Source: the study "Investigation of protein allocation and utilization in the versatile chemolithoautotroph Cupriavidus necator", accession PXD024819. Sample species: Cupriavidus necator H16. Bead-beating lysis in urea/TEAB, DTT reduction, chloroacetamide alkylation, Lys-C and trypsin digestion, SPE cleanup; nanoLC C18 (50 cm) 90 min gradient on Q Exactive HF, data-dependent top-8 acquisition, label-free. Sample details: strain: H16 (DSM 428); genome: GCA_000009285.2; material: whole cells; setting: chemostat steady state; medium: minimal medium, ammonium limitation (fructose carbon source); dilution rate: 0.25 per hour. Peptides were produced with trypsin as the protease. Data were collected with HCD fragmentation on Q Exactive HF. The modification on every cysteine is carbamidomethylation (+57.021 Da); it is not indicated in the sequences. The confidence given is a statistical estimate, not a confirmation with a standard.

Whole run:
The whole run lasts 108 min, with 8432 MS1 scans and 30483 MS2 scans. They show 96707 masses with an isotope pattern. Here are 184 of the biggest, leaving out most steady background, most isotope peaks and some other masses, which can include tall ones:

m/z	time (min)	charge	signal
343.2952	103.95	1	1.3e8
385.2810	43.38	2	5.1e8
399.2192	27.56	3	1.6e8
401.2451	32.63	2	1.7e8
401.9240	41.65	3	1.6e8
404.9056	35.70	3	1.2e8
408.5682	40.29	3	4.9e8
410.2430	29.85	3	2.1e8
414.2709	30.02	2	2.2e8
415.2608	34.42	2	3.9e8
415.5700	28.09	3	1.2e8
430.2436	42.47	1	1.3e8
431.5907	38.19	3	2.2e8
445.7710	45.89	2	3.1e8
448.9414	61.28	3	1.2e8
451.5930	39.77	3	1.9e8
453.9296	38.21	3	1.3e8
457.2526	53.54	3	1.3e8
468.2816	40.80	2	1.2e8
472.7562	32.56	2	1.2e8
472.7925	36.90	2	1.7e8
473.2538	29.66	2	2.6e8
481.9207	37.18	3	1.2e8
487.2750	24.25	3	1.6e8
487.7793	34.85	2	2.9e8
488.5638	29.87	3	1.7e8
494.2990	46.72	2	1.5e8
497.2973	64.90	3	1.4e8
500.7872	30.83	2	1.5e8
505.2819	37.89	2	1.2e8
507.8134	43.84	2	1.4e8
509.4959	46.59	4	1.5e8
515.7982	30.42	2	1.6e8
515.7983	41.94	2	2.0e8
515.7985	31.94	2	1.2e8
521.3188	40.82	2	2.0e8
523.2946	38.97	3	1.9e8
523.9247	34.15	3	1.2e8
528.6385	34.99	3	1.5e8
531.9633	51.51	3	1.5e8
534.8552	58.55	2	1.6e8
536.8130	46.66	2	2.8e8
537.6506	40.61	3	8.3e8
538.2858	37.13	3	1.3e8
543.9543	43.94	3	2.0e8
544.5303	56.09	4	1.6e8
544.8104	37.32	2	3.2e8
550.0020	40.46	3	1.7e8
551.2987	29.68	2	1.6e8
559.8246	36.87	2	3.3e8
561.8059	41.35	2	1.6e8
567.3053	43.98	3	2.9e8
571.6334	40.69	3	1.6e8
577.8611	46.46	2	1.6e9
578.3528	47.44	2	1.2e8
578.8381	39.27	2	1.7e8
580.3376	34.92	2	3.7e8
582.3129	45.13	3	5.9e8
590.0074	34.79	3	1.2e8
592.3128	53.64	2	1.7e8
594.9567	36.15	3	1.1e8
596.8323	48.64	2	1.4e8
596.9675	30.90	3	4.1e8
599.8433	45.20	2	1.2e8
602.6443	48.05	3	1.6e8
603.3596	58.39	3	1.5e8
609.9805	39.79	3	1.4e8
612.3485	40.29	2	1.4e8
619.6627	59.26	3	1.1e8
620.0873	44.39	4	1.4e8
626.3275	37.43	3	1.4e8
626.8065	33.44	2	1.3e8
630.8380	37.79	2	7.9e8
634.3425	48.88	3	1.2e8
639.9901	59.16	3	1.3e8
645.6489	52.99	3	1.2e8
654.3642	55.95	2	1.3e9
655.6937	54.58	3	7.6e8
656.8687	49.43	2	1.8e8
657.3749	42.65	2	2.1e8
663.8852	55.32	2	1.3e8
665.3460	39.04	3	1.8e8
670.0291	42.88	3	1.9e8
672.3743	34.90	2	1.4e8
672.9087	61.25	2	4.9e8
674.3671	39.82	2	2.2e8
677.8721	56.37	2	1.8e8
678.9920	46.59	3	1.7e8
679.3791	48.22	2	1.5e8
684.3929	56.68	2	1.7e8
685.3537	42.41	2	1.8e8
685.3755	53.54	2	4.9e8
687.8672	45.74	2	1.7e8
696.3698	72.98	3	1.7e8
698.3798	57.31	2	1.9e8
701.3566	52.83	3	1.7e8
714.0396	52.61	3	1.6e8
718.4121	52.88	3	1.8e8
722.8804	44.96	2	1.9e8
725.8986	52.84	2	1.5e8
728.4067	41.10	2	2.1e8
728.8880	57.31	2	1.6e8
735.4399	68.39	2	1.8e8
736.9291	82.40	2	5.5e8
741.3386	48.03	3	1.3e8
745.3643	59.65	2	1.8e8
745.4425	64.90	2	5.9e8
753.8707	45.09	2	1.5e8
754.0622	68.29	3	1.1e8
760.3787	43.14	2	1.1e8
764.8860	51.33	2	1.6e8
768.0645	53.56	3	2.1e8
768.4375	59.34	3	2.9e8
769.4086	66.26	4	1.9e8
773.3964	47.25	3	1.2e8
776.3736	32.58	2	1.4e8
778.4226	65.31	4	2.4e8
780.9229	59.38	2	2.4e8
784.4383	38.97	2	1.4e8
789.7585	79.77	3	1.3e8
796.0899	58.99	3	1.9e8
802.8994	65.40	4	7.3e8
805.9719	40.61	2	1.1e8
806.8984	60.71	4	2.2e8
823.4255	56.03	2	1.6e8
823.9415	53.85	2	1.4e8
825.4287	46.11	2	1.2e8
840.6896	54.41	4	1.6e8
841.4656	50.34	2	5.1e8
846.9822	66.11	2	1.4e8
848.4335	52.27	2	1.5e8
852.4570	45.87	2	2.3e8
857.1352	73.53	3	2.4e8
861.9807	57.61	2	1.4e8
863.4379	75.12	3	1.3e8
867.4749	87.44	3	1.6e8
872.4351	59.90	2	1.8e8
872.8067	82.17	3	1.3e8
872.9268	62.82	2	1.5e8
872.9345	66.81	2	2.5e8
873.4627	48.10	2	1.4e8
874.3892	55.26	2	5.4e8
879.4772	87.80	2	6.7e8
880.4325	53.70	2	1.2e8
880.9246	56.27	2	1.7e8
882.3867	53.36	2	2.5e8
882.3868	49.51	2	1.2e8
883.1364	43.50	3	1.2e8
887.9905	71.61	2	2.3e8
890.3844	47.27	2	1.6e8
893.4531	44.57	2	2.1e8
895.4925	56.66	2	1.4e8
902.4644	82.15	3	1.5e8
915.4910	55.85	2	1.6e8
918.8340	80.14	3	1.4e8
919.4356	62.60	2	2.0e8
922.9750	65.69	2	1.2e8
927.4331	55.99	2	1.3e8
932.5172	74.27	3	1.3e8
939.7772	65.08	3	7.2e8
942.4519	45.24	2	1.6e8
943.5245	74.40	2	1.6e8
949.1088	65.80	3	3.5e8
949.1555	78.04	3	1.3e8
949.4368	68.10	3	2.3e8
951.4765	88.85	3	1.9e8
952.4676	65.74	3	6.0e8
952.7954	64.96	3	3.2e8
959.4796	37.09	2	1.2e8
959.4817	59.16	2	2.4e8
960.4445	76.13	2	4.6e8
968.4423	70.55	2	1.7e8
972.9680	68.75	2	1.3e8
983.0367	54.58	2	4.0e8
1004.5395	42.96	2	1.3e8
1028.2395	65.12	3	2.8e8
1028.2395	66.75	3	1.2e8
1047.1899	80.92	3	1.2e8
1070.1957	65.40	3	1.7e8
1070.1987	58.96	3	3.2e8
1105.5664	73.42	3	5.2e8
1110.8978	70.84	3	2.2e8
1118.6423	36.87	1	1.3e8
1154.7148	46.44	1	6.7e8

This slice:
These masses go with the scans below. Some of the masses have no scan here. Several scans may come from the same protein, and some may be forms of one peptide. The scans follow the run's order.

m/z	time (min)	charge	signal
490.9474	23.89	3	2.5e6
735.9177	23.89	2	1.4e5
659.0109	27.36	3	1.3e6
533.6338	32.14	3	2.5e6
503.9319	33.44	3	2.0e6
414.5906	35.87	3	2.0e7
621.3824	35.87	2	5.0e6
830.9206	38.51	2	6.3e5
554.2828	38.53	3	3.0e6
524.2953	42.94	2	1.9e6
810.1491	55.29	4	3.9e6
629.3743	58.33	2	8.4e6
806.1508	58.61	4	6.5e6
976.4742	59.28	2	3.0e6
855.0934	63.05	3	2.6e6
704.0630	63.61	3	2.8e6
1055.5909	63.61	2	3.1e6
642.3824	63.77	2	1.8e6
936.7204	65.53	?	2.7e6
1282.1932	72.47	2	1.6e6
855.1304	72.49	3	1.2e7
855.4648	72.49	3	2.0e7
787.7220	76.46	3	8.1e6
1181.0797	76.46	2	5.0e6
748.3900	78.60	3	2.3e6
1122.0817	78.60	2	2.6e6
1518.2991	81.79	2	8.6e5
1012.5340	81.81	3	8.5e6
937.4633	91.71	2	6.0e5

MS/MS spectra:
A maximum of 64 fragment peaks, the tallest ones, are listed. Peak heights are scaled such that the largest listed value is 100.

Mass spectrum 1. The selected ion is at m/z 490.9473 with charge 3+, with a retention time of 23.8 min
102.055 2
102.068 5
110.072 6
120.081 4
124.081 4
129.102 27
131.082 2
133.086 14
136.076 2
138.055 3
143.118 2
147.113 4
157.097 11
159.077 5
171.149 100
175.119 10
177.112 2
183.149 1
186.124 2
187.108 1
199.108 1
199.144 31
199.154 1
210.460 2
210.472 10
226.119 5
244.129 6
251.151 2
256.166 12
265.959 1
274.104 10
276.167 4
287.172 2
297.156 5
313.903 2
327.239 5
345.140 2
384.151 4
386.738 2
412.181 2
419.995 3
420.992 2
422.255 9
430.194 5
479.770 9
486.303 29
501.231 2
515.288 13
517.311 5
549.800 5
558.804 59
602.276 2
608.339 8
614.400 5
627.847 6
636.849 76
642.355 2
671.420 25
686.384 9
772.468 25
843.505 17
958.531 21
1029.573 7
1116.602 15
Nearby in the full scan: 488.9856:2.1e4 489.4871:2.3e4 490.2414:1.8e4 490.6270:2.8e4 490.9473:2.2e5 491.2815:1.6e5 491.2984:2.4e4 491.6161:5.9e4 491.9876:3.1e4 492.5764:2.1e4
Annotated peaks: 175.119 y1, 276.167 y2, 486.303 y4, 614.400 y5, 671.420 y6, 772.468 y7, 386.738 y7^2+, 843.505 y8, 422.255 y8^2+, 958.531 y9, 479.770 y9^2+, 1029.573 y10, 515.288 y10^2+, 1116.602 y11, 558.804 y11^2+, 608.339 y12^2+, 636.849 y13^2+, 686.384 y14^2+, 199.144 b2, 256.166 b3, 186.124 y3-H2O^2+, 549.800 y11-H2O^2+, 627.847 y13-H2O^2+, 171.149 a2, 129.102 int. VG-CO, 131.082 int. SA-CO, 157.097 int. VG, 159.077 int. SA, 187.108 int. VS, 226.119 int. GVS-H2O, 244.129 int. GVS, 274.104 int. SAD, 287.172 int. TGK, 345.140 int. SADA
Ranking:
1. VVGVSADATGKPITR (99%)

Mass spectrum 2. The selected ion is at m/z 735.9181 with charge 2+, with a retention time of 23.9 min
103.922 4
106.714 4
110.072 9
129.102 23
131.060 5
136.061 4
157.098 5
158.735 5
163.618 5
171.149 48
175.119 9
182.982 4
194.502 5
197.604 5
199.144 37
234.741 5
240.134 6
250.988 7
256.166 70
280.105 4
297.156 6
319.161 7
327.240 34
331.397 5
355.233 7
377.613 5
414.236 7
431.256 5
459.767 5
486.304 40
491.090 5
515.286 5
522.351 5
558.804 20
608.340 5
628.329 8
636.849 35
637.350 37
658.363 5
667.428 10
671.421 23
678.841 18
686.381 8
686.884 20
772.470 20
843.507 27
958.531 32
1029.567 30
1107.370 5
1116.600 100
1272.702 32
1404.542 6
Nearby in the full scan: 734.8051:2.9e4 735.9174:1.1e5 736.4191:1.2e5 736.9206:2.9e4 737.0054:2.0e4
Same neutral mass as scan 1, in a different charge state and at about the same time. Shared peaks include scan 1's y9, y10, y10^2+, y11, y11^2+, y12^2+, y13^2+ and y14^2+.
Annotated peaks: 175.119 y1, 486.304 y4, 671.421 y6, 772.470 y7, 843.507 y8, 958.531 y9, 1029.567 y10, 515.286 y10^2+, 1116.600 y11, 558.804 y11^2+, 608.340 y12^2+, 1272.702 y13, 636.849 y13^2+, 686.381 y14^2+, 199.144 b2, 256.166 b3, 355.233 b4, 628.329 b7, 171.149 a2, 327.240 a4, 129.102 int. VG-CO, 157.098 int. VG, 637.350 y13^2+ isotope
Ranking:
1. VVGVSADATGKPITR (99%)

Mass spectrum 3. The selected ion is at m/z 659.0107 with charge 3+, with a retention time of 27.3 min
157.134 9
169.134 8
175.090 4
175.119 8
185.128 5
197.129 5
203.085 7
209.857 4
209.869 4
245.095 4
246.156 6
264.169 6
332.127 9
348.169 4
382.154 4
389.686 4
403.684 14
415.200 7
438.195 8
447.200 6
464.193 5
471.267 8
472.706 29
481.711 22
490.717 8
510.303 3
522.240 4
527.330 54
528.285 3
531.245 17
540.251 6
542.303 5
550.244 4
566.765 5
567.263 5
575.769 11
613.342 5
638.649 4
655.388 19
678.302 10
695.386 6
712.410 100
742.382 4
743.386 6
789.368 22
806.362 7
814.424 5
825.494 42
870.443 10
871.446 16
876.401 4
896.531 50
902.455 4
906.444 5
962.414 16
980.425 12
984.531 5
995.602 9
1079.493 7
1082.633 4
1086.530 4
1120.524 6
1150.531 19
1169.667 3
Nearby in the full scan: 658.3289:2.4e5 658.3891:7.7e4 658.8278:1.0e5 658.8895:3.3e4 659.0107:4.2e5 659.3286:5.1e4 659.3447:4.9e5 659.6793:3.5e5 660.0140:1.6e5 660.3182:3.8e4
Annotated peaks: 175.119 y1, 246.156 y2, 527.330 y5, 264.169 y5^2+, 655.388 y6, 712.410 y7, 825.494 y8, 896.531 y9, 995.602 y10, 1082.633 y11, 1169.667 y12, 245.095 b2, 382.154 b3, 550.244 b5, 678.302 b6, 806.362 b7, 403.684 b7^2+, 447.200 b8^2+, 980.425 b9, 490.717 b9^2+, 1079.493 b10, 540.251 b10^2+, 1150.531 b11, 575.769 b11^2+, 510.303 y5-NH3, 695.386 y7-NH3, 438.195 b8-H2O^2+, 962.414 b9-H2O, 481.711 b9-H2O^2+, 531.245 b10-H2O^2+, 1086.530 b11-CH4SO, 566.765 b11-H2O^2+, 157.134 int. AI-CO, 185.128 int. AI, 567.263 b11-H2O^2+ isotope
Ranking:
1. M[Oxidation]PHPAQQSSVAIGQPAIAR (99%)
Probably co-isolated: MAELGAEAAPAQR/2 at m/z 657.83, with 203.085 b2, 332.127 b3, 471.267 y4, 542.303 y5, 613.342 y6, 742.382 y7, 870.443 y9

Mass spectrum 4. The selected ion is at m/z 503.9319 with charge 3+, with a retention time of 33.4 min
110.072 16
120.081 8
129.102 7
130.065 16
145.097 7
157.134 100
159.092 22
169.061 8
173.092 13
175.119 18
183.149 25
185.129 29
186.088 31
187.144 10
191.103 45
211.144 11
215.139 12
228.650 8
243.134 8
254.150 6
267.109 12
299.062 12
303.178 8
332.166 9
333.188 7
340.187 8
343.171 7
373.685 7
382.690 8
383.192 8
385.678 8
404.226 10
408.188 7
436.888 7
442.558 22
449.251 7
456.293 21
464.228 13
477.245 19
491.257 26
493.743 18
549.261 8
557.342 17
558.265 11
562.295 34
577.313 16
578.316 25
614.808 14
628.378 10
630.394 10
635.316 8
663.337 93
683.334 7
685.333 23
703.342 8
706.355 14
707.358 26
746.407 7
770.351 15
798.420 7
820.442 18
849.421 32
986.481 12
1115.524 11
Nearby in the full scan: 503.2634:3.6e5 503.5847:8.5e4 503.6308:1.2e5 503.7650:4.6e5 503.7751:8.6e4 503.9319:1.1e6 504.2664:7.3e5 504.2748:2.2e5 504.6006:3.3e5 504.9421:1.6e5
Annotated peaks: 175.119 y1, 303.178 y3, 404.226 y4, 491.257 y5, 562.295 y6, 663.337 y7, 849.421 y8, 986.481 y9, 493.743 y9^2+, 1115.524 y10, 558.265 y10^2+, 614.808 y11^2+, 442.558 y12^3+, 185.129 b2, 549.261 y10-H2O^2+, 157.134 a2, 145.097 int. TA-CO, 173.092 int. TA, 183.149 int. IP-CO, 211.144 int. IP, 215.139 int. IE-CO, 243.134 int. IE, 267.109 int. EH, 340.187 int. PIE, 477.245 int. PIEH, 110.072 Imm-H, 159.092 Imm-W
Ranking:
1. AIPIEHWTASTGAR (99%)

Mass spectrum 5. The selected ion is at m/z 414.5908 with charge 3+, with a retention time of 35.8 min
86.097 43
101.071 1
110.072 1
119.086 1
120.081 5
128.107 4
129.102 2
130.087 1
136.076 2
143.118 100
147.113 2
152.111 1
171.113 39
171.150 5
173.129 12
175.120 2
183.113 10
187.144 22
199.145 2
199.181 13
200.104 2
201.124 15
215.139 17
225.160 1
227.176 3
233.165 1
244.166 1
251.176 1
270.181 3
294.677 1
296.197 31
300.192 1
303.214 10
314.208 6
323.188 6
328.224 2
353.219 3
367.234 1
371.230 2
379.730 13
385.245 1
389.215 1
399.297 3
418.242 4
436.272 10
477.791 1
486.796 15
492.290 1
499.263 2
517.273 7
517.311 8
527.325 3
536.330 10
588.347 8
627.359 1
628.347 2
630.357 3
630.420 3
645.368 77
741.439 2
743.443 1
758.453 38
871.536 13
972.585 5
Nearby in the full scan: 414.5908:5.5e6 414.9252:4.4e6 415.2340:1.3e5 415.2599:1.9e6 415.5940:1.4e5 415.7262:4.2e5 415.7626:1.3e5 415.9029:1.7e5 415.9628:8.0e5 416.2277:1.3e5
Annotated peaks: 147.113 y1, 303.214 y2, 152.111 y2^2+, 418.242 y3, 517.311 y4, 588.347 y5, 294.677 y5^2+, 645.368 y6, 323.188 y6^2+, 758.453 y7, 379.730 y7^2+, 871.536 y8, 436.272 y8^2+, 972.585 y9, 486.796 y9^2+, 536.330 y10^2+, 171.113 b2, 270.181 b3, 371.230 b4, 129.102 y1-H2O, 130.087 y1-NH3, 627.359 y6-H2O, 628.347 y6-NH3, 477.791 y9-H2O^2+, 527.325 y10-H2O^2+, 353.219 b4-H2O, 143.118 a2, 171.150 int. VV-CO, 173.129 int. VT-CO, 183.113 int. VT-H2O, 187.144 int. TL-CO, 199.145 int. VV, 199.181 int. LI-CO, 201.124 int. VT, 215.139 int. TL, 227.176 int. LI, 296.197 int. VTL-H2O, 300.192 int. VVT, 314.208 int. VTL, 328.224 int. TLI, 385.245 int. TLIG, 86.097 Imm-L/I
Ranking:
1. AVVTLIGAVDRK (99%)

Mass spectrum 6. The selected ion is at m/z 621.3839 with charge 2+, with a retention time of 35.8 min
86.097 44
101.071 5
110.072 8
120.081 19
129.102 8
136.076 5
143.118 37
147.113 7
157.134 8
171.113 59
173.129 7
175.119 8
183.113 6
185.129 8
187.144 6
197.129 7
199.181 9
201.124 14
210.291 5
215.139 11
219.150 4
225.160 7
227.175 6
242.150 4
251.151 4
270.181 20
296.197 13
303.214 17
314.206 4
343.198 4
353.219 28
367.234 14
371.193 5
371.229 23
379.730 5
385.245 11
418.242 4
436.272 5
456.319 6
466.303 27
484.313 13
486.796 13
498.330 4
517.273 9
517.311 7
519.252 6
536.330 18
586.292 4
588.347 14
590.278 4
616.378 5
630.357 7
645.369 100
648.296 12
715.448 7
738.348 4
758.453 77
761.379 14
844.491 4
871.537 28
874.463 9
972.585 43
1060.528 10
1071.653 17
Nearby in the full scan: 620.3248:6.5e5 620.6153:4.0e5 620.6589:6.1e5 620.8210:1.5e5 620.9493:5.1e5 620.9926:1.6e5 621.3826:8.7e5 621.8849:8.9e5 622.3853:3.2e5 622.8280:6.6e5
The same neutral mass as scan 5, in a different charge state and at about the same time. Recurring here: scan 5's y6, y7, y7^2+, y8, y8^2+, y9, y9^2+ and y10^2+.
Annotated peaks: 147.113 y1, 303.214 y2, 418.242 y3, 517.311 y4, 588.347 y5, 645.369 y6, 758.453 y7, 379.730 y7^2+, 871.537 y8, 436.272 y8^2+, 972.585 y9, 486.796 y9^2+, 1071.653 y10, 536.330 y10^2+, 171.113 b2, 270.181 b3, 371.229 b4, 484.313 b5, 129.102 y1-H2O, 353.219 b4-H2O, 466.303 b5-H2O, 143.118 a2, 456.319 a5, 173.129 int. VT-CO, 183.113 int. VT-H2O, 187.144 int. TL-CO, 197.129 int. TL-H2O, 199.181 int. LI-CO, 201.124 int. VT, 215.139 int. TL, 227.175 int. LI, 242.150 int. IGA, 296.197 int. VTL-H2O, 314.206 int. VTL, 385.245 int. TLIG, 86.097 Imm-L/I
Ranking:
1. AVVTLIGAVDRK (99%)

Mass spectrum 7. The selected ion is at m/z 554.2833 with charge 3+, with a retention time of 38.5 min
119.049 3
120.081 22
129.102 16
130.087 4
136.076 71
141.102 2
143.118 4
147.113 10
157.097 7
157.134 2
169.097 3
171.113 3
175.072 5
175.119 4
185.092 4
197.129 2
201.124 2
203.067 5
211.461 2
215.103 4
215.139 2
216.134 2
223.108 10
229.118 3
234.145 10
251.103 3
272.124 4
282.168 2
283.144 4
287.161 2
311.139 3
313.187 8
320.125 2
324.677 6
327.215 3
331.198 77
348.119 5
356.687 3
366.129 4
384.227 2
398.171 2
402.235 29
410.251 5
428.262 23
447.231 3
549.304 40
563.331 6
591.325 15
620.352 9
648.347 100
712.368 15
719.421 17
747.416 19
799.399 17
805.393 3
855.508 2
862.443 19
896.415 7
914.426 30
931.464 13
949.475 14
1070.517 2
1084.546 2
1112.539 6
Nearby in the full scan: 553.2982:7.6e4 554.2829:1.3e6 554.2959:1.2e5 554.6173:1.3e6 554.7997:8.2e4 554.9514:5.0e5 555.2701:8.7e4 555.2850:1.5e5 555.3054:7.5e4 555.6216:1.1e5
Annotated peaks: 147.113 y1, 234.145 y2, 331.198 y3, 402.235 y4, 549.304 y5, 712.368 y6, 356.687 y6^2+, 799.399 y7, 914.426 y8, 1070.517 y10, 327.215 b3, 428.262 b4, 591.325 b5, 648.347 b6, 324.677 b6^2+, 747.416 b7, 862.443 b8, 949.475 b9, 1112.539 b10, 129.102 y1-H2O, 130.087 y1-NH3, 216.134 y2-H2O, 313.187 y3-H2O, 157.097 y3-H2O^2+, 384.227 y4-H2O, 896.415 y8-H2O, 410.251 b4-H2O, 287.161 b5-H2O^2+, 931.464 b9-H2O, 563.331 a5, 620.352 a6, 719.421 a7, 1084.546 a10, 141.102 int. AP-CO, 143.118 int. GL-CO, 169.097 int. AP, 171.113 int. GL, 175.072 int. DS-CO, 185.092 int. PS, 197.129 int. LT-H2O, 203.067 int. DS, 215.103 int. VD, 215.139 int. LT, 223.108 int. SY-CO, 251.103 int. SY, 272.124 int. GVD, 283.144 int. YF-CO, 311.139 int. YF, 348.119 int. DSY-H2O, 366.129 int. DSY, 398.171 int. SYF, 120.081 Imm-F, 136.076 Imm-Y
Ranking:
1. RGLTYGVDSYFAPSK (99%)

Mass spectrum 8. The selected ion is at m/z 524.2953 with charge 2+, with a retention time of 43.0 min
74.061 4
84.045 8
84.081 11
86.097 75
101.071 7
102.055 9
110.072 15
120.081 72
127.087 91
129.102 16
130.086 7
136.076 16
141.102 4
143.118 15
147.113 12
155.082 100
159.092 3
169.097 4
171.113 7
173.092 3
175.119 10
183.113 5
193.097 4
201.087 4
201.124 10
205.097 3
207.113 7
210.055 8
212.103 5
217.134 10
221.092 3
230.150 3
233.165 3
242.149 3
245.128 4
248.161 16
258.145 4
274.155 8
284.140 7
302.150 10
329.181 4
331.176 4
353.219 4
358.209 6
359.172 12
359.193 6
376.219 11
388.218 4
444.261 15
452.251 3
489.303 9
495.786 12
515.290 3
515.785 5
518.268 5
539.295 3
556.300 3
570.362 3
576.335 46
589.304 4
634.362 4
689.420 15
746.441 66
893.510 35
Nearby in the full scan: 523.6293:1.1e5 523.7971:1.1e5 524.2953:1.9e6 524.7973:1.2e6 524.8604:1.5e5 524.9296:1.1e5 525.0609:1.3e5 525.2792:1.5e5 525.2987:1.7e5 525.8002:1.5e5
Annotated peaks: 147.113 y1, 248.161 y2, 376.219 y3, 489.303 y4, 576.335 y5, 689.420 y6, 746.441 y7, 893.510 y8, 495.786 y9^2+, 155.082 b2, 302.150 b3, 359.172 b4, 129.102 y1-H2O, 130.086 y1-NH3, 230.150 y2-H2O, 358.209 y3-H2O, 359.193 y3-NH3, 284.140 b3-H2O, 127.087 a2, 274.155 a3, 331.176 a4, 515.290 precursor-H2O^2+, 515.785 precursor-NH3^2+, 143.118 int. GI-CO, 171.113 int. GI, 183.113 int. IS-H2O, 201.124 int. IS, 205.097 int. FG, 217.134 int. PF-CO, 242.149 int. LQ, 245.128 int. PF, 258.145 int. GIS, 329.181 int. SLQ, 74.061 Imm-T, 84.045 Imm-Q-NH3, 84.081 Imm-K-NH3, 86.097 Imm-L/I, 101.071 Imm-Q, 120.081 Imm-F
Ranking:
1. GPFGISLQTK (99%)

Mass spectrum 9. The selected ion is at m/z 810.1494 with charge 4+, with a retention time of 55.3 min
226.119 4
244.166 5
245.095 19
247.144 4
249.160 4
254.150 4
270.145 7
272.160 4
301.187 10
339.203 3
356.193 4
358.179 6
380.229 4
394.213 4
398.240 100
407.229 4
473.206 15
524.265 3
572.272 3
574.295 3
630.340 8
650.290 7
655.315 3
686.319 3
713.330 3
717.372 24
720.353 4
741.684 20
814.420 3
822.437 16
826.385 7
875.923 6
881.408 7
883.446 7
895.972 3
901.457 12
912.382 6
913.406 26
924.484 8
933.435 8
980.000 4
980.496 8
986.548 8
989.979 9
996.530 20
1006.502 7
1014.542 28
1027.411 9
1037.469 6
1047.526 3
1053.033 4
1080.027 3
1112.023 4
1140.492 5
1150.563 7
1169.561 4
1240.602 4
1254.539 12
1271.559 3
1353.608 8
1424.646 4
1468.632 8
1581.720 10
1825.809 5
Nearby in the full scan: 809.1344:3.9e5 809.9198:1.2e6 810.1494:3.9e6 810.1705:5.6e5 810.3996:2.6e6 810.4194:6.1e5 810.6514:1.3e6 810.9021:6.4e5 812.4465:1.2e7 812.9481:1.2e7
Annotated peaks: 301.187 y3, 398.240 y4, 1047.526 y10, 524.265 y10^2+, 655.315 y12^2+, 1424.646 y13, 826.385 y15^2+, 875.923 y16^2+, 933.435 y17^2+, 989.979 y18^2+, 1112.023 y20^2+, 741.684 y20^3+, 247.144 b2, 394.213 b3, 630.340 b5, 717.372 b6, 814.420 b7, 901.457 b8, 1014.542 b9, 380.229 y4-H2O, 1080.027 y20-CH4SO^2+, 883.446 b8-H2O, 996.530 b9-H2O, 1150.563 b21-H2O^2+, 986.548 a9, 245.095 int. PM[Oxidation], 358.179 int. IPM[Oxidation], 473.206 int. PM[Oxidation]LD, 572.272 int. PM[Oxidation]LDV, 686.319 int. PM[Oxidation]LDVN
Ranking:
1. VFFVHSPSIPM[Oxidation]LDVNIDFDAGSRYDPPGK at M+1 (98%)

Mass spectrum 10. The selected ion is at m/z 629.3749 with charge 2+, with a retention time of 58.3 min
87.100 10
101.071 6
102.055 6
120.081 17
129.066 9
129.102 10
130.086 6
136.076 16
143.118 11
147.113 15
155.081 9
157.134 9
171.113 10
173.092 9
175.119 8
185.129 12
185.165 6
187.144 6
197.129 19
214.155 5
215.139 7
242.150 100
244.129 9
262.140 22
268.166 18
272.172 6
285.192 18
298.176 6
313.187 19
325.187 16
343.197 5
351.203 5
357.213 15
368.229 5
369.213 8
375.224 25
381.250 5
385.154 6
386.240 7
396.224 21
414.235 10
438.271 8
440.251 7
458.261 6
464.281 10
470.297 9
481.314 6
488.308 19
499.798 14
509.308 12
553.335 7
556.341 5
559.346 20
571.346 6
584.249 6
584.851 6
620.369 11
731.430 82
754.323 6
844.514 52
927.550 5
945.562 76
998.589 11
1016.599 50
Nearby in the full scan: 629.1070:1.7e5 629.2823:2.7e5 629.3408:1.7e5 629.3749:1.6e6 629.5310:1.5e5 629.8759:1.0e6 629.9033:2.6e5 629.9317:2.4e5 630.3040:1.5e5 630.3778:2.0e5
Annotated peaks: 147.113 y1, 262.140 y2, 375.224 y3, 488.308 y4, 559.346 y5, 731.430 y7, 844.514 y8, 945.562 y9, 1016.599 y10, 129.066 b2, 242.150 b3, 313.187 b4, 414.235 b5, 129.102 y1-H2O, 130.086 y1-NH3, 244.129 y2-H2O, 357.213 y3-H2O, 470.297 y4-H2O, 927.550 y9-H2O, 464.281 y9-H2O^2+, 998.589 y10-H2O, 499.798 y10-H2O^2+, 556.341 y11-H2O^2+, 584.851 y12-H2O^2+, 396.224 b5-H2O, 509.308 b6-H2O, 101.071 a2, 214.155 a3, 285.192 a4, 386.240 a5, 620.369 precursor-H2O^2+, 143.118 int. GL-CO, 155.081 int. AT-H2O, 157.134 int. LA-CO, 171.113 int. GL, 173.092 int. AT, 185.129 int. LA, 187.144 int. TL-CO, 197.129 int. TL-H2O, 215.139 int. TL, 343.197 int. GLAT
Ranking:
1. AGLATLTAALLDK (99%)

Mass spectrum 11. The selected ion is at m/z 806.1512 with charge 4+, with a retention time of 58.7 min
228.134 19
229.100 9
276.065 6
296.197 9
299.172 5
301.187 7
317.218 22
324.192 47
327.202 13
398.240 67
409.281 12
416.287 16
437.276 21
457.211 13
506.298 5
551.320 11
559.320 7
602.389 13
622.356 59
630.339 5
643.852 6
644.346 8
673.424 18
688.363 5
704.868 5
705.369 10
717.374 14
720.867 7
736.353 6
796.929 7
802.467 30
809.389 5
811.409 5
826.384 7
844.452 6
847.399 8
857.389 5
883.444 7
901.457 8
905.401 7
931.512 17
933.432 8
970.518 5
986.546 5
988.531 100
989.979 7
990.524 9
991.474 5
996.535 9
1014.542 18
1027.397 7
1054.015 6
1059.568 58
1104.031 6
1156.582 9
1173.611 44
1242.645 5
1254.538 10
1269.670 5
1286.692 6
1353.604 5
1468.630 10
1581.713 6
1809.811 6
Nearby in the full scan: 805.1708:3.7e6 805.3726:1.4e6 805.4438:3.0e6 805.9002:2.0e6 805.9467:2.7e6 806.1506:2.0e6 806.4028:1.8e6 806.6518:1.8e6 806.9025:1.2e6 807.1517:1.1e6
Annotated peaks: 301.187 y3, 398.240 y4, 826.384 y15^2+, 933.432 y17^2+, 989.979 y18^2+, 1104.031 y20^2+, 736.353 y20^3+, 630.339 b5, 717.374 b6, 901.457 b8, 1014.542 b9, 1242.645 b11, 883.444 b8-H2O, 996.535 b9-H2O, 986.546 a9
Ranking:
1. VFFVHSPSIPMLDVNIDFDAGSRYDPPGK at M+1 (90%)

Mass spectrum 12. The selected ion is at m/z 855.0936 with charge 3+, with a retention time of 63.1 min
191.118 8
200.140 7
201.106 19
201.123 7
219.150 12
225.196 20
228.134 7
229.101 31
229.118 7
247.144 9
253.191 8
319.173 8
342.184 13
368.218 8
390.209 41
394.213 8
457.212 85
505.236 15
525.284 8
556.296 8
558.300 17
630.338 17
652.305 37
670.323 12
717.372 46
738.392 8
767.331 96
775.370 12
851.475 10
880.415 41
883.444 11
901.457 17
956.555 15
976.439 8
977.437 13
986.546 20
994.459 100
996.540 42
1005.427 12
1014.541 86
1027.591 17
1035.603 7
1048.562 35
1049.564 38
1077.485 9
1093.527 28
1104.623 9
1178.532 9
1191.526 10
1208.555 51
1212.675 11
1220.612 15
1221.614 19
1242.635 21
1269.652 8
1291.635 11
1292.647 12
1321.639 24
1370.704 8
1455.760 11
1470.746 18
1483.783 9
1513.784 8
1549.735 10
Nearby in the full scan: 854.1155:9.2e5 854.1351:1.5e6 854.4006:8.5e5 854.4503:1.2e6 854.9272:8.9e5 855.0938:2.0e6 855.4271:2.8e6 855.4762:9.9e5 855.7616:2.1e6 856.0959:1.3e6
Annotated peaks: 319.173 y3, 390.209 y4, 505.236 y5, 652.305 y6, 767.331 y7, 880.415 y8, 994.459 y9, 1093.527 y10, 1208.555 y11, 1321.639 y12, 1549.735 y14, 775.370 y14^2+, 247.144 b2, 394.213 b3, 630.338 b5, 717.372 b6, 901.457 b8, 1014.541 b9, 556.296 b10^2+, 1242.635 b11, 1470.746 b13, 977.437 y9-NH3, 1191.526 y11-NH3, 883.444 b8-H2O, 996.540 b9-H2O, 219.150 a2, 986.546 a9, 200.140 int. NI-CO, 201.106 int. PM-CO, 201.123 int. SI, 228.134 int. NI, 229.101 int. PM, 229.118 int. LD, 342.184 int. IPM, 457.212 int. PMLD, 670.323 int. PMLDVN
Ranking:
1. VFFVHSPSIPMLDVNIDFDAGSR (99%)

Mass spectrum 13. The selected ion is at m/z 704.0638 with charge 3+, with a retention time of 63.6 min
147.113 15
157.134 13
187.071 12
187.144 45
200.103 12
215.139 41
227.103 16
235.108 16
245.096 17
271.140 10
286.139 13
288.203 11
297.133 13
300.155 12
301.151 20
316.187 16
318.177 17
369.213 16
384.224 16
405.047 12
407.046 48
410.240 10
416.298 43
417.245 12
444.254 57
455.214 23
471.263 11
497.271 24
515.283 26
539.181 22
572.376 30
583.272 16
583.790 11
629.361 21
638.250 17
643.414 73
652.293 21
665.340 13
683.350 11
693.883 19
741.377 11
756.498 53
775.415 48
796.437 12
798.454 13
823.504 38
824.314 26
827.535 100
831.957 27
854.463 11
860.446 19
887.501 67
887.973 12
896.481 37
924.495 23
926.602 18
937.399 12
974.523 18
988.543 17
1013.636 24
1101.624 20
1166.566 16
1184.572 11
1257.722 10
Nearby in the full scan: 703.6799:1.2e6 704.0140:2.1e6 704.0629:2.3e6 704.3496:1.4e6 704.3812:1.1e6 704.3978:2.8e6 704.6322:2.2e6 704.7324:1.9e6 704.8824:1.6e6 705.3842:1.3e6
Annotated peaks: 147.113 y1, 187.144 y3^2+, 572.376 y5, 643.414 y6, 756.498 y7, 827.535 y8, 926.602 y9, 1013.636 y10, 798.454 y15^2+, 215.139 b2, 316.187 b3, 515.283 b5, 741.377 b7, 854.463 b8, 1184.572 b11, 369.213 b4-H2O, 497.271 b5-H2O, 1166.566 b11-H2O, 271.140 int. AAQ, 301.151 int. TAQ, 384.224 int. LAAQ, 455.214 int. PELD, 583.272 int. PELDQ
Ranking:
1. TLTAQPELDQSVALAAQLIK (99%)
Probably co-isolated: WPQALSLAGVEIYEGVLKEEADIRK/4 at m/z 704.38, with 416.298 y3, 683.350 b6, 796.437 b7, 860.446 y7, 924.495 b9, 988.543 y8, 1101.624 y9, 1257.722 y11

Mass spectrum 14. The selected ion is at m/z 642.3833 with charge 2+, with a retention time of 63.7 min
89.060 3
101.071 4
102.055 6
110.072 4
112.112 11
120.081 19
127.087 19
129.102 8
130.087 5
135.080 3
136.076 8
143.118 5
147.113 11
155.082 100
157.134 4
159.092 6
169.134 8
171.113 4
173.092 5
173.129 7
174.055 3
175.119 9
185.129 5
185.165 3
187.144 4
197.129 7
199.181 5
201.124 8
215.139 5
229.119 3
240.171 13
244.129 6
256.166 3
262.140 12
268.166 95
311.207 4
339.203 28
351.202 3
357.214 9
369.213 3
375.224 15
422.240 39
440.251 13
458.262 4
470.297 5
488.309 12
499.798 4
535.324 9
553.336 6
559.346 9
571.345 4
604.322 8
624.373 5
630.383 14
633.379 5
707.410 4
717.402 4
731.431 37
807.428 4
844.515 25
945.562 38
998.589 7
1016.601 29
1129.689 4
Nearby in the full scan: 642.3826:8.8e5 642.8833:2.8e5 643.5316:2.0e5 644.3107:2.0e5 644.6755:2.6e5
Relative to scan 10, this peptide measures about 26.02 Da heavier. Recurring here: that scan's y2, y3, y4, y5, y7, y8, y9 and y10. Moved by the same mass: scan 10's b2 to 155.082, b3 to 268.166, b4 to 339.203, b5 to 440.251.
Annotated peaks: 147.113 y1, 262.140 y2, 375.224 y3, 488.309 y4, 559.346 y5, 630.383 y6, 731.431 y7, 844.515 y8, 945.562 y9, 1016.601 y10, 1129.689 y11, 155.082 b2, 268.166 b3, 339.203 b4, 440.251 b5, 553.336 b6, 129.102 y1-H2O, 130.087 y1-NH3, 244.129 y2-H2O, 357.214 y3-H2O, 470.297 y4-H2O, 998.589 y10-H2O, 499.798 y10-H2O^2+, 422.240 b5-H2O, 535.324 b6-H2O, 707.410 b8-H2O, 127.087 a2, 240.171 a3, 311.207 a4, 633.379 precursor-H2O^2+, 143.118 int. GL-CO, 157.134 int. LA-CO, 171.113 int. GL, 173.092 int. AT, 185.129 int. LA, 187.144 int. TL-CO, 197.129 int. TL-H2O, 201.124 int. LD-CO, 215.139 int. TL, 229.119 int. LD, 256.166 int. AAL
Ranking:
1. [Delta:H(2)C(2)]-AGLATLTAALLDK (90%)

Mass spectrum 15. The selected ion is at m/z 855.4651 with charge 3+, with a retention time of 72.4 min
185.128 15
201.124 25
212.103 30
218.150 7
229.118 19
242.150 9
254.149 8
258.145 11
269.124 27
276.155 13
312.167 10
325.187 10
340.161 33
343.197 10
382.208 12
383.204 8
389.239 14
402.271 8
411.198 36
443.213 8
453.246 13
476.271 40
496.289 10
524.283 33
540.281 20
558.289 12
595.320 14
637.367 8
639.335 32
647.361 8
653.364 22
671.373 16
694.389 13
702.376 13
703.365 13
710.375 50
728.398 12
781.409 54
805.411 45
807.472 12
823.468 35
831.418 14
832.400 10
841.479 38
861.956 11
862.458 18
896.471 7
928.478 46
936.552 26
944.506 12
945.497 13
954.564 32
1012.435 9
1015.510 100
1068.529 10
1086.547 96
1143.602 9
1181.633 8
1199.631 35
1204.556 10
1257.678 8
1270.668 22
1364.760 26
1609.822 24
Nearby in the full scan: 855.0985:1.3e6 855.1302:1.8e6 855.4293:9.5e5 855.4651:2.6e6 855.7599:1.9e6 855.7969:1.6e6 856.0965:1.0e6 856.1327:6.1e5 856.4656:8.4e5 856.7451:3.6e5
Annotated peaks: 276.155 y2, 389.239 y3, 476.271 y4, 639.335 y5, 710.375 y6, 781.409 y7, 928.478 y8, 1015.510 y9, 1086.547 y10, 1199.631 y11, 1270.668 y12, 1609.822 y17, 805.411 y17^2+, 861.956 y18^2+, 343.197 b4, 558.289 b7, 671.373 b8, 728.398 b9, 841.479 b10, 954.564 b11, 1364.760 b17, 258.145 y2-H2O, 1068.529 y10-H2O, 212.103 b3-H2O, 325.187 b4-H2O, 382.208 b5-H2O, 540.281 b7-H2O, 653.364 b8-H2O, 823.468 b10-H2O, 936.552 b11-H2O, 185.128 int. AL, 201.124 int. SL, 242.150 int. ALG, 269.124 int. PGGG, 340.161 int. PGGGA, 411.198 int. PGGGAA, 862.458 y18^2+ isotope
Ranking:
1. GTALGSALGILPGGGAALASFAAYSLEK at M+1 (99%)

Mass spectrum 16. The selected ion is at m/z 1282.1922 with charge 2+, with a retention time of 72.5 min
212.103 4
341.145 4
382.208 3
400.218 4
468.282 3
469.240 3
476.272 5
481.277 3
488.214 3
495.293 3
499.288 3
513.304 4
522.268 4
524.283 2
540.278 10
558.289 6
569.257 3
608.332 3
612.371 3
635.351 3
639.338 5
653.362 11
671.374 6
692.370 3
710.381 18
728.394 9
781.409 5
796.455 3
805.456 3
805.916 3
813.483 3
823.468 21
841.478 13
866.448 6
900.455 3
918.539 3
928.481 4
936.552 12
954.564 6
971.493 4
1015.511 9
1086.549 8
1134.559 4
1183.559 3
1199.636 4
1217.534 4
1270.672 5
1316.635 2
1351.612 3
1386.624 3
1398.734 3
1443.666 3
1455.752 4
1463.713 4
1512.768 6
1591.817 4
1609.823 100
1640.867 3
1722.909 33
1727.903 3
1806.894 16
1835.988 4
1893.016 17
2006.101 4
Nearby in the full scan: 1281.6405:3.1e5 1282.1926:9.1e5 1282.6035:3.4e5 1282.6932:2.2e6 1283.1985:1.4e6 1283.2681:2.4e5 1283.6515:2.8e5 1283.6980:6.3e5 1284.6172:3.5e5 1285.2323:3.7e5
Annotated peaks: 476.272 y4, 639.338 y5, 781.409 y7, 928.481 y8, 1015.511 y9, 1086.549 y10, 1199.636 y11, 1270.672 y12, 1398.734 y14, 1455.752 y15, 1512.768 y16, 1609.823 y17, 1722.909 y18, 1835.988 y19, 1893.016 y20, 2006.101 y21, 400.218 b5, 558.289 b7, 671.374 b8, 728.394 b9, 841.478 b10, 954.564 b11, 1591.817 y17-H2O, 212.103 b3-H2O, 382.208 b5-H2O, 469.240 b6-H2O, 540.278 b7-H2O, 653.362 b8-H2O, 823.468 b10-H2O, 936.552 b11-H2O, 813.483 a10
Ranking:
1. GTALGSALGILPGGGAALASFAAYSLEK (99%)

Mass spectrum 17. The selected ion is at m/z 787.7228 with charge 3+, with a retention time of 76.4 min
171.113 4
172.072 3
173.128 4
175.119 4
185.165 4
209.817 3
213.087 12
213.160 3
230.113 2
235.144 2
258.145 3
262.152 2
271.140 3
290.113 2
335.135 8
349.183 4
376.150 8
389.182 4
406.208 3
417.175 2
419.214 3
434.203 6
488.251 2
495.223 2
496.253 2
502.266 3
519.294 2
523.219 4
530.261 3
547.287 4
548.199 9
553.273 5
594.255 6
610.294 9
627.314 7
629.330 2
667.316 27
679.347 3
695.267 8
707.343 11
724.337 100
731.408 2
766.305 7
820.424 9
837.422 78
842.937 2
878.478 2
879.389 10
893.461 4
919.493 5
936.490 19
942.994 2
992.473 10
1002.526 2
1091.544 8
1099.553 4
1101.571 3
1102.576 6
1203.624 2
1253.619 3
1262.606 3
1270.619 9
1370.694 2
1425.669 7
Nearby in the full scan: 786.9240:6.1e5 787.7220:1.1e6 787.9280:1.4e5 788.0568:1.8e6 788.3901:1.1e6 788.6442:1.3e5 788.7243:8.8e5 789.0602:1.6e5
Annotated peaks: 175.119 y1, 262.152 y2, 349.183 y3, 496.253 y4, 553.273 y5, 610.294 y6, 667.316 y7, 724.337 y8, 837.422 y9, 419.214 y9^2+, 936.490 y10, 1099.553 y11, 1270.619 y13, 548.199 b5, 695.267 b6, 766.305 b7, 879.389 b8, 992.473 b9, 1091.544 b10, 1262.606 b12, 1425.669 b13, 171.113 int. LG, 172.072 int. GN, 185.165 int. LV-CO, 213.087 int. DP, 213.160 int. LV, 271.140 int. VGN, 335.135 int. GNY, 376.150 int. PDY, 434.203 int. VGNY, 523.219 int. PDYF, 594.255 int. PDYFA, 707.343 int. PDYFAL
Ranking:
1. GDPDYFALLVGNYVLGGGGFSSR (99%)

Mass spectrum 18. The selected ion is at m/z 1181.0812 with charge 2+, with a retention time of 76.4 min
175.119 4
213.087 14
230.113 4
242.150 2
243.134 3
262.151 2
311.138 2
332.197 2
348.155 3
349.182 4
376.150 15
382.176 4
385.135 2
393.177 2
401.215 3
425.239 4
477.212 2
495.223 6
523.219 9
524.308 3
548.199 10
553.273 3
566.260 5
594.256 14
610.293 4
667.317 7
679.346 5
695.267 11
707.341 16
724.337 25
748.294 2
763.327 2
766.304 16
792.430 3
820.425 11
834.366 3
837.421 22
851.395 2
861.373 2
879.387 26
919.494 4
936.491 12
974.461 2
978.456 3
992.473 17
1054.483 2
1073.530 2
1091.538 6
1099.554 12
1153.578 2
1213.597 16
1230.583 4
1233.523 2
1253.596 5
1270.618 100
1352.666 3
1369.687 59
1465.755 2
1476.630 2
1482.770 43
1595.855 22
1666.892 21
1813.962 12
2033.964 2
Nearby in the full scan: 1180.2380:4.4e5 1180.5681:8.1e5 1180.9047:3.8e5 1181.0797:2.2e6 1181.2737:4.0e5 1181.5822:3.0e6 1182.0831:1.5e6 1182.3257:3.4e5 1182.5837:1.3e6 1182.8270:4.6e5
Same neutral mass as scan 17, at another charge and at about the same time. Shared peaks include that scan's y5, y6, y7, y8, y9, y10, y11 and y13.
Annotated peaks: 175.119 y1, 262.151 y2, 349.182 y3, 553.273 y5, 610.293 y6, 667.317 y7, 724.337 y8, 837.421 y9, 936.491 y10, 1099.554 y11, 1213.597 y12, 1270.618 y13, 1369.687 y14, 1482.770 y15, 1595.855 y16, 1666.892 y17, 1813.962 y18, 385.135 b4, 548.199 b5, 695.267 b6, 766.304 b7, 879.387 b8, 992.473 b9, 1091.538 b10, 1253.596 y13-NH3, 1352.666 y14-NH3, 1465.755 y15-NH3, 748.294 b7-H2O, 861.373 b8-H2O, 974.461 b9-H2O, 1073.530 b10-H2O, 851.395 a8, 213.087 int. DP, 311.138 int. YF, 332.197 int. FAL, 376.150 int. PDY, 382.176 int. YFA, 523.219 int. PDYF, 594.256 int. PDYFA, 707.341 int. PDYFAL
Ranking:
1. GDPDYFALLVGNYVLGGGGFSSR (99%)

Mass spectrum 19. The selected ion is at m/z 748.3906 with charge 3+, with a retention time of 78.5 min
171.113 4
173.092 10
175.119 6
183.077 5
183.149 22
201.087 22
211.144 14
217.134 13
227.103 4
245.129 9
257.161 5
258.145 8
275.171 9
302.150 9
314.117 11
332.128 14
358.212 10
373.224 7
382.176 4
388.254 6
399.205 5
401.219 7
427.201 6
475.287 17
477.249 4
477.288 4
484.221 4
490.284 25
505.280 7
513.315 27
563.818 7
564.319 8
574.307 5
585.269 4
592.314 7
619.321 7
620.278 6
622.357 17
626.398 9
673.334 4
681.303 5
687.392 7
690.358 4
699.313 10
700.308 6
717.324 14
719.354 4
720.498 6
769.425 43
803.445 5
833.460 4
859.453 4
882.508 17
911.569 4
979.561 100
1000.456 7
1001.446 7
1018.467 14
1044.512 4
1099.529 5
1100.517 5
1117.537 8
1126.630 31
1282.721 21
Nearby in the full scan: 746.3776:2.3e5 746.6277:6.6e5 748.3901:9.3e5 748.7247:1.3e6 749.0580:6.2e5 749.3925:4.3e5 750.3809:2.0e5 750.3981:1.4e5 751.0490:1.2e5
Annotated peaks: 275.171 y2, 388.254 y3, 475.287 y4, 622.357 y5, 769.425 y6, 882.508 y7, 979.561 y8, 490.284 y8^2+, 1126.630 y9, 563.818 y9^2+, 1282.721 y11, 201.087 b2, 332.128 b3, 717.324 b7, 1018.467 b10, 1117.537 b11, 257.161 y2-H2O, 258.145 y2-NH3, 183.077 b2-H2O, 314.117 b3-H2O, 427.201 b4-H2O, 484.221 b5-H2O, 585.269 b6-H2O, 699.313 b7-H2O, 1000.456 b10-H2O, 1001.446 b10-NH3, 1099.529 b11-H2O, 1100.517 b11-NH3, 173.092 a2, 171.113 int. LG, 183.149 int. PI-CO, 211.144 int. PI, 217.134 int. PF-CO, 245.129 int. PF, 302.150 int. PFG, 358.212 int. FPI, 382.176 int. FFS, 401.219 int. PFGV, 505.280 int. FPIF, 592.314 int. PIFFS, 564.319 y9^2+ isotope
Ranking:
1. EAMLGTNPFGVFPIFFSIQK (99%)

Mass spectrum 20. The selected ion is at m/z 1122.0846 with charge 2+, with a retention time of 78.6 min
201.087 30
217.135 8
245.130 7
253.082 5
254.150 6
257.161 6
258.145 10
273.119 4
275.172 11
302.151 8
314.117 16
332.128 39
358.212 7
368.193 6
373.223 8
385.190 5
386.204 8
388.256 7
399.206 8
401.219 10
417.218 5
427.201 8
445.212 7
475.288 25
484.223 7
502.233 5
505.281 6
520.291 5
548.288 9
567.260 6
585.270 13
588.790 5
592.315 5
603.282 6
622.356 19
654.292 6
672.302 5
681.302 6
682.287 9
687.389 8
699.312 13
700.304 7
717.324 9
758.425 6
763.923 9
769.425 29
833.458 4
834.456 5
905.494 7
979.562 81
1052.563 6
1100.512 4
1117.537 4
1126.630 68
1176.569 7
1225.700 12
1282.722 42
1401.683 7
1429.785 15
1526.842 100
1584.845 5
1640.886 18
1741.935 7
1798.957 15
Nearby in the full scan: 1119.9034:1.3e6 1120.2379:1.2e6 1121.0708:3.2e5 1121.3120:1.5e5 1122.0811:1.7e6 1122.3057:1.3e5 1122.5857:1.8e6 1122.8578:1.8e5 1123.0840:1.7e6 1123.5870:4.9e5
The same neutral mass as scan 19, at another charge and at about the same time. Recurring here: scan 19's y2, y3, y4, y5, y6, y8, y9 and y11.
Annotated peaks: 275.172 y2, 388.256 y3, 475.288 y4, 622.356 y5, 769.425 y6, 979.562 y8, 1126.630 y9, 1225.700 y10, 1282.722 y11, 1429.785 y12, 1526.842 y13, 763.923 y13^2+, 1640.886 y14, 1741.935 y15, 1798.957 y16, 201.087 b2, 332.128 b3, 445.212 b4, 502.233 b5, 603.282 b6, 717.324 b7, 1117.537 b11, 257.161 y2-H2O, 258.145 y2-NH3, 314.117 b3-H2O, 427.201 b4-H2O, 484.223 b5-H2O, 585.270 b6-H2O, 699.312 b7-H2O, 700.304 b7-NH3, 1100.512 b11-NH3, 417.218 a4, 217.135 int. ML-CO, 245.130 int. ML, 273.119 int. GTN, 302.151 int. MLG, 358.212 int. FPI, 386.204 int. LGTN, 401.219 int. PFGV, 505.281 int. FPIF, 548.288 int. PFGVF, 592.315 int. PIFFS
Ranking:
1. EAMLGTNPFGVFPIFFSIQK (99%)

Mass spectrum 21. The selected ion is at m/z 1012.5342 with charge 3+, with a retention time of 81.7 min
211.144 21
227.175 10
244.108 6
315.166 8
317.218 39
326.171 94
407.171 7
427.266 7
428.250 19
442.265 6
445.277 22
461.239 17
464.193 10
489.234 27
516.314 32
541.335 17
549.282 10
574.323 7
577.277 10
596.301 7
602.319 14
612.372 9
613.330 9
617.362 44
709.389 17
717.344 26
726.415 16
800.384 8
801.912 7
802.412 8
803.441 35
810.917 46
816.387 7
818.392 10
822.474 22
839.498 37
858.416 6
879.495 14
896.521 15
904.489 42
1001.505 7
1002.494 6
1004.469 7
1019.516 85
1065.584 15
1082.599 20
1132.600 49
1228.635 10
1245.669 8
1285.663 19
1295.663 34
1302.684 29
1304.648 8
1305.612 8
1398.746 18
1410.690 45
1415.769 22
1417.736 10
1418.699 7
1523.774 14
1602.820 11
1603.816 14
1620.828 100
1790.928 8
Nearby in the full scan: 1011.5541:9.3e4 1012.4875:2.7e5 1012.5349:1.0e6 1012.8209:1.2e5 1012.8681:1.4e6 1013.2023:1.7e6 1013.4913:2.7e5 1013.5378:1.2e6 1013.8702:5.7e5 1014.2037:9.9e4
Annotated peaks: 317.218 y3, 445.277 y4, 516.314 y5, 617.362 y6, 803.441 y7, 904.489 y8, 1019.516 y9, 1132.600 y10, 1295.663 y11, 1410.690 y12, 1523.774 y13, 1620.828 y14, 810.917 y14^2+, 1790.928 y16, 227.175 b2, 442.265 b4, 541.335 b5, 612.372 b6, 726.415 b7, 839.498 b8, 896.521 b9, 1082.599 b10, 1245.669 b11, 1302.684 b12, 1415.769 b13, 427.266 y4-H2O, 428.250 y4-NH3, 1001.505 y9-H2O, 1002.494 y9-NH3, 1602.820 y14-H2O, 801.912 y14-H2O^2+, 709.389 b7-NH3, 822.474 b8-NH3, 879.495 b9-NH3, 1228.635 b11-NH3, 1285.663 b12-NH3, 1398.746 b13-NH3, 211.144 int. LP, 244.108 int. GW, 315.166 int. TNV, 326.171 int. PLD, 407.171 int. GWY, 464.193 int. GWYG, 489.234 int. PLDY, 602.319 int. PLDYL, 717.344 int. PLDYLD, 802.412 y14-H2O^2+ isotope, 1603.816 y14-H2O isotope
Ranking:
1. LLTNVANIGWYGLPLDYLDTWTAQIGK (99%)

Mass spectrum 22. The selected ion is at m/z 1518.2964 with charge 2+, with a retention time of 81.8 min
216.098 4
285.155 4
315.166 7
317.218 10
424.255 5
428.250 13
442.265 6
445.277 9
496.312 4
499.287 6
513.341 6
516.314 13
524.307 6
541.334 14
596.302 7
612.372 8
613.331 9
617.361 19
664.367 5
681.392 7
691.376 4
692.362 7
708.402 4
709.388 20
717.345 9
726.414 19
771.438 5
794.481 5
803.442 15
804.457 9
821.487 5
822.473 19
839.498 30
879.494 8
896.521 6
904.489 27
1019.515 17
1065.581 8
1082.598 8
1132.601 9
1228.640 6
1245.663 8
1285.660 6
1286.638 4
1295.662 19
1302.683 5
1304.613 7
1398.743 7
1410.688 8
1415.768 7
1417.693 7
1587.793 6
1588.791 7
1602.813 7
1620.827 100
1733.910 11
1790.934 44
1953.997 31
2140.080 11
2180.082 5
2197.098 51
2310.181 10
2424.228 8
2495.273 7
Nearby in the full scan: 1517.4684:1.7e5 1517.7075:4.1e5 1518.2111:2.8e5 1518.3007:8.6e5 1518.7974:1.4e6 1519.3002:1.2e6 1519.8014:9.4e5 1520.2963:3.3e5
Same neutral mass as scan 21, in a different charge state and at about the same time. Recurring here: that scan's y7, y8, y9, y10, y11, y12, y14 and y16.
Annotated peaks: 317.218 y3, 445.277 y4, 516.314 y5, 617.361 y6, 803.442 y7, 904.489 y8, 1019.515 y9, 1132.601 y10, 1295.662 y11, 1410.688 y12, 1620.827 y14, 1733.910 y15, 1790.934 y16, 1953.997 y17, 2140.080 y18, 2197.098 y19, 2310.181 y20, 2424.228 y21, 2495.273 y22, 442.265 b4, 541.334 b5, 612.372 b6, 726.414 b7, 839.498 b8, 896.521 b9, 1082.598 b10, 1245.663 b11, 1302.683 b12, 1415.768 b13, 428.250 y4-NH3, 499.287 y5-NH3, 1602.813 y14-H2O, 2180.082 y19-NH3, 424.255 b4-H2O, 524.307 b5-NH3, 708.402 b7-H2O, 709.388 b7-NH3, 821.487 b8-H2O, 822.473 b8-NH3, 879.494 b9-NH3, 1065.581 b10-NH3, 1228.640 b11-NH3, 1285.660 b12-NH3, 1398.743 b13-NH3, 513.341 a5, 216.098 int. TN, 285.155 int. NVA, 315.166 int. TNV, 717.345 int. PLDYLD
Ranking:
1. LLTNVANIGWYGLPLDYLDTWTAQIGK (99%)

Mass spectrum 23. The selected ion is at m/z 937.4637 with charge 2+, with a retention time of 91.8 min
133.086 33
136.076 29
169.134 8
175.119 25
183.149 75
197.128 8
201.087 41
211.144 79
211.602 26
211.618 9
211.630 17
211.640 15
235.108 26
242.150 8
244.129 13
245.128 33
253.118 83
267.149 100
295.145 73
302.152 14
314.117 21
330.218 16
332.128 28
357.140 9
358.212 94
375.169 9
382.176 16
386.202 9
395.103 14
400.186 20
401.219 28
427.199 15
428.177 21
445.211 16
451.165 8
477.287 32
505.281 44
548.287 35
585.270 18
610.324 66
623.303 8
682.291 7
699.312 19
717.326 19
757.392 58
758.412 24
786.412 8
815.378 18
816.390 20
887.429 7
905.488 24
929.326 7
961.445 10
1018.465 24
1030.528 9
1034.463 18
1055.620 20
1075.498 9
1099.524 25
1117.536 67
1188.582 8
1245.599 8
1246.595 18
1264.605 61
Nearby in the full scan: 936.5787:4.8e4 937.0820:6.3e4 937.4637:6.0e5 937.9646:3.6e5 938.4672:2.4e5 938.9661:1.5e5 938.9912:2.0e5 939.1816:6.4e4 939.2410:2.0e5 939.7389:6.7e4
Compared with scan 19, the neutral mass is about 369.24 Da lighter. Shared peaks include scan 19's b2, b3, b7, b10 and b11. Moved by the same mass: that scan's y5 to 253.118 (y2 here), y6 to 400.186 (y3 here), y8 to 610.324 (y5 here), y9 to 757.392 (y6 here).
Annotated peaks: 253.118 y2, 400.186 y3, 610.324 y5, 757.392 y6, 201.087 b2, 332.128 b3, 445.211 b4, 717.326 b7, 961.445 b9, 1018.465 b10, 1117.536 b11, 1264.605 b12, 235.108 y2-H2O, 382.176 y3-H2O, 314.117 b3-H2O, 427.199 b4-H2O, 585.270 b6-H2O, 699.312 b7-H2O, 1099.524 b11-H2O, 1246.595 b12-H2O, 302.152 int. MLG, 358.212 int. FPI, 386.202 int. LGTN, 401.219 int. PFGV, 505.281 int. FPIF, 548.287 int. PFGVF
Ranking:
1. EAMLGTNPFGVFPIFFS (99%)

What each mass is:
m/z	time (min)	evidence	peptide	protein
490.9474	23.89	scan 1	VVGVSADATGKPITR	Type IV secretion system protein (A0AAF1D5T7)
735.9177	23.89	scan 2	VVGVSADATGKPITR	Type IV secretion system protein (A0AAF1D5T7)
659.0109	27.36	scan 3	M[Oxidation]PHPAQQSSVAIGQPAIAR	Insulinase family protein (Q0KEQ5)
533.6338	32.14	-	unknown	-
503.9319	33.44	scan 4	AIPIEHWTASTGAR	Insulinase family protein (Q0KEQ5)
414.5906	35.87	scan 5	AVVTLIGAVDRK	Insulinase family protein (Q0KEQ5)
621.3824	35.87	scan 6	AVVTLIGAVDRK	Insulinase family protein (Q0KEQ5)
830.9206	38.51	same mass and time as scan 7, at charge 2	RGLTYGVDSYFAPSK	Insulinase family protein (Q0KEQ5)
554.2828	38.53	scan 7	RGLTYGVDSYFAPSK	Insulinase family protein (Q0KEQ5)
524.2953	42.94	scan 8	GPFGISLQTK	Insulinase family protein (Q0KEQ5)
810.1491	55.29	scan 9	VFFVHSPSIPM[Oxidation]LDVNIDFDAGSRYDPPGK at M+1	Insulinase family protein (Q0KEQ5)
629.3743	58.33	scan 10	AGLATLTAALLDK	Insulinase family protein (Q0KEQ5)
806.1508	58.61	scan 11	VFFVHSPSIPMLDVNIDFDAGSRYDPPGK at M+1	Insulinase family protein (Q0KEQ5)
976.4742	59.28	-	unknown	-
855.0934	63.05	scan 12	VFFVHSPSIPMLDVNIDFDAGSR	Insulinase family protein (Q0KEQ5)
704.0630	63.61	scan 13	TLTAQPELDQSVALAAQLIK	Insulinase family protein (Q0KEQ5)
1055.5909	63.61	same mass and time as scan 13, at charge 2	TLTAQPELDQSVALAAQLIK	Insulinase family protein (Q0KEQ5)
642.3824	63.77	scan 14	[Delta:H(2)C(2)]-AGLATLTAALLDK	Insulinase family protein (Q0KEQ5)
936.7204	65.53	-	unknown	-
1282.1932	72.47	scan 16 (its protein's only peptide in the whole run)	GTALGSALGILPGGGAALASFAAYSLEK	Conserved hypothetical membrane protein (Q0JZI9) (rests on one peptide)
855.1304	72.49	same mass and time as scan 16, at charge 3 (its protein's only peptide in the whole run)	GTALGSALGILPGGGAALASFAAYSLEK	Conserved hypothetical membrane protein (Q0JZI9) (rests on one peptide)
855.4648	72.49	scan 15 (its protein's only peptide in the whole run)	GTALGSALGILPGGGAALASFAAYSLEK at M+1	Conserved hypothetical membrane protein (Q0JZI9) (rests on one peptide)
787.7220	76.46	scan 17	GDPDYFALLVGNYVLGGGGFSSR	Insulinase family protein (Q0KEQ5)
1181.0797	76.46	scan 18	GDPDYFALLVGNYVLGGGGFSSR	Insulinase family protein (Q0KEQ5)
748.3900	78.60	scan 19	EAMLGTNPFGVFPIFFSIQK	Type IV secretion system protein (A0AAF1D5T7)
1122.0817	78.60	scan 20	EAMLGTNPFGVFPIFFSIQK	Type IV secretion system protein (A0AAF1D5T7)
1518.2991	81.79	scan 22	LLTNVANIGWYGLPLDYLDTWTAQIGK	Insulinase family protein (Q0KEQ5)
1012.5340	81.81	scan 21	LLTNVANIGWYGLPLDYLDTWTAQIGK	Insulinase family protein (Q0KEQ5)
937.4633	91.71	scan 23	EAMLGTNPFGVFPIFFS	Type IV secretion system protein (A0AAF1D5T7)

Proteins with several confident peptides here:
- Scans 1, 2, 19, 20 and 23: 3 peptides of Type IV secretion system protein (E6A55_34030, A0AAF1D5T7). These scans cover residues 71-85 and 213-232 of its 235 residues.
- Scans 3, 4, 5, 6, 7, 8, 9, 10, 11, 12, 13, 14, 17, 18, 21 and 22: 11 peptides of Insulinase family protein (H16_A0365, Q0KEQ5). These scans cover residues 34-89, 131-150, 225-236, 272-313, 322-336, 339-348 and 397-423 of its 460 residues.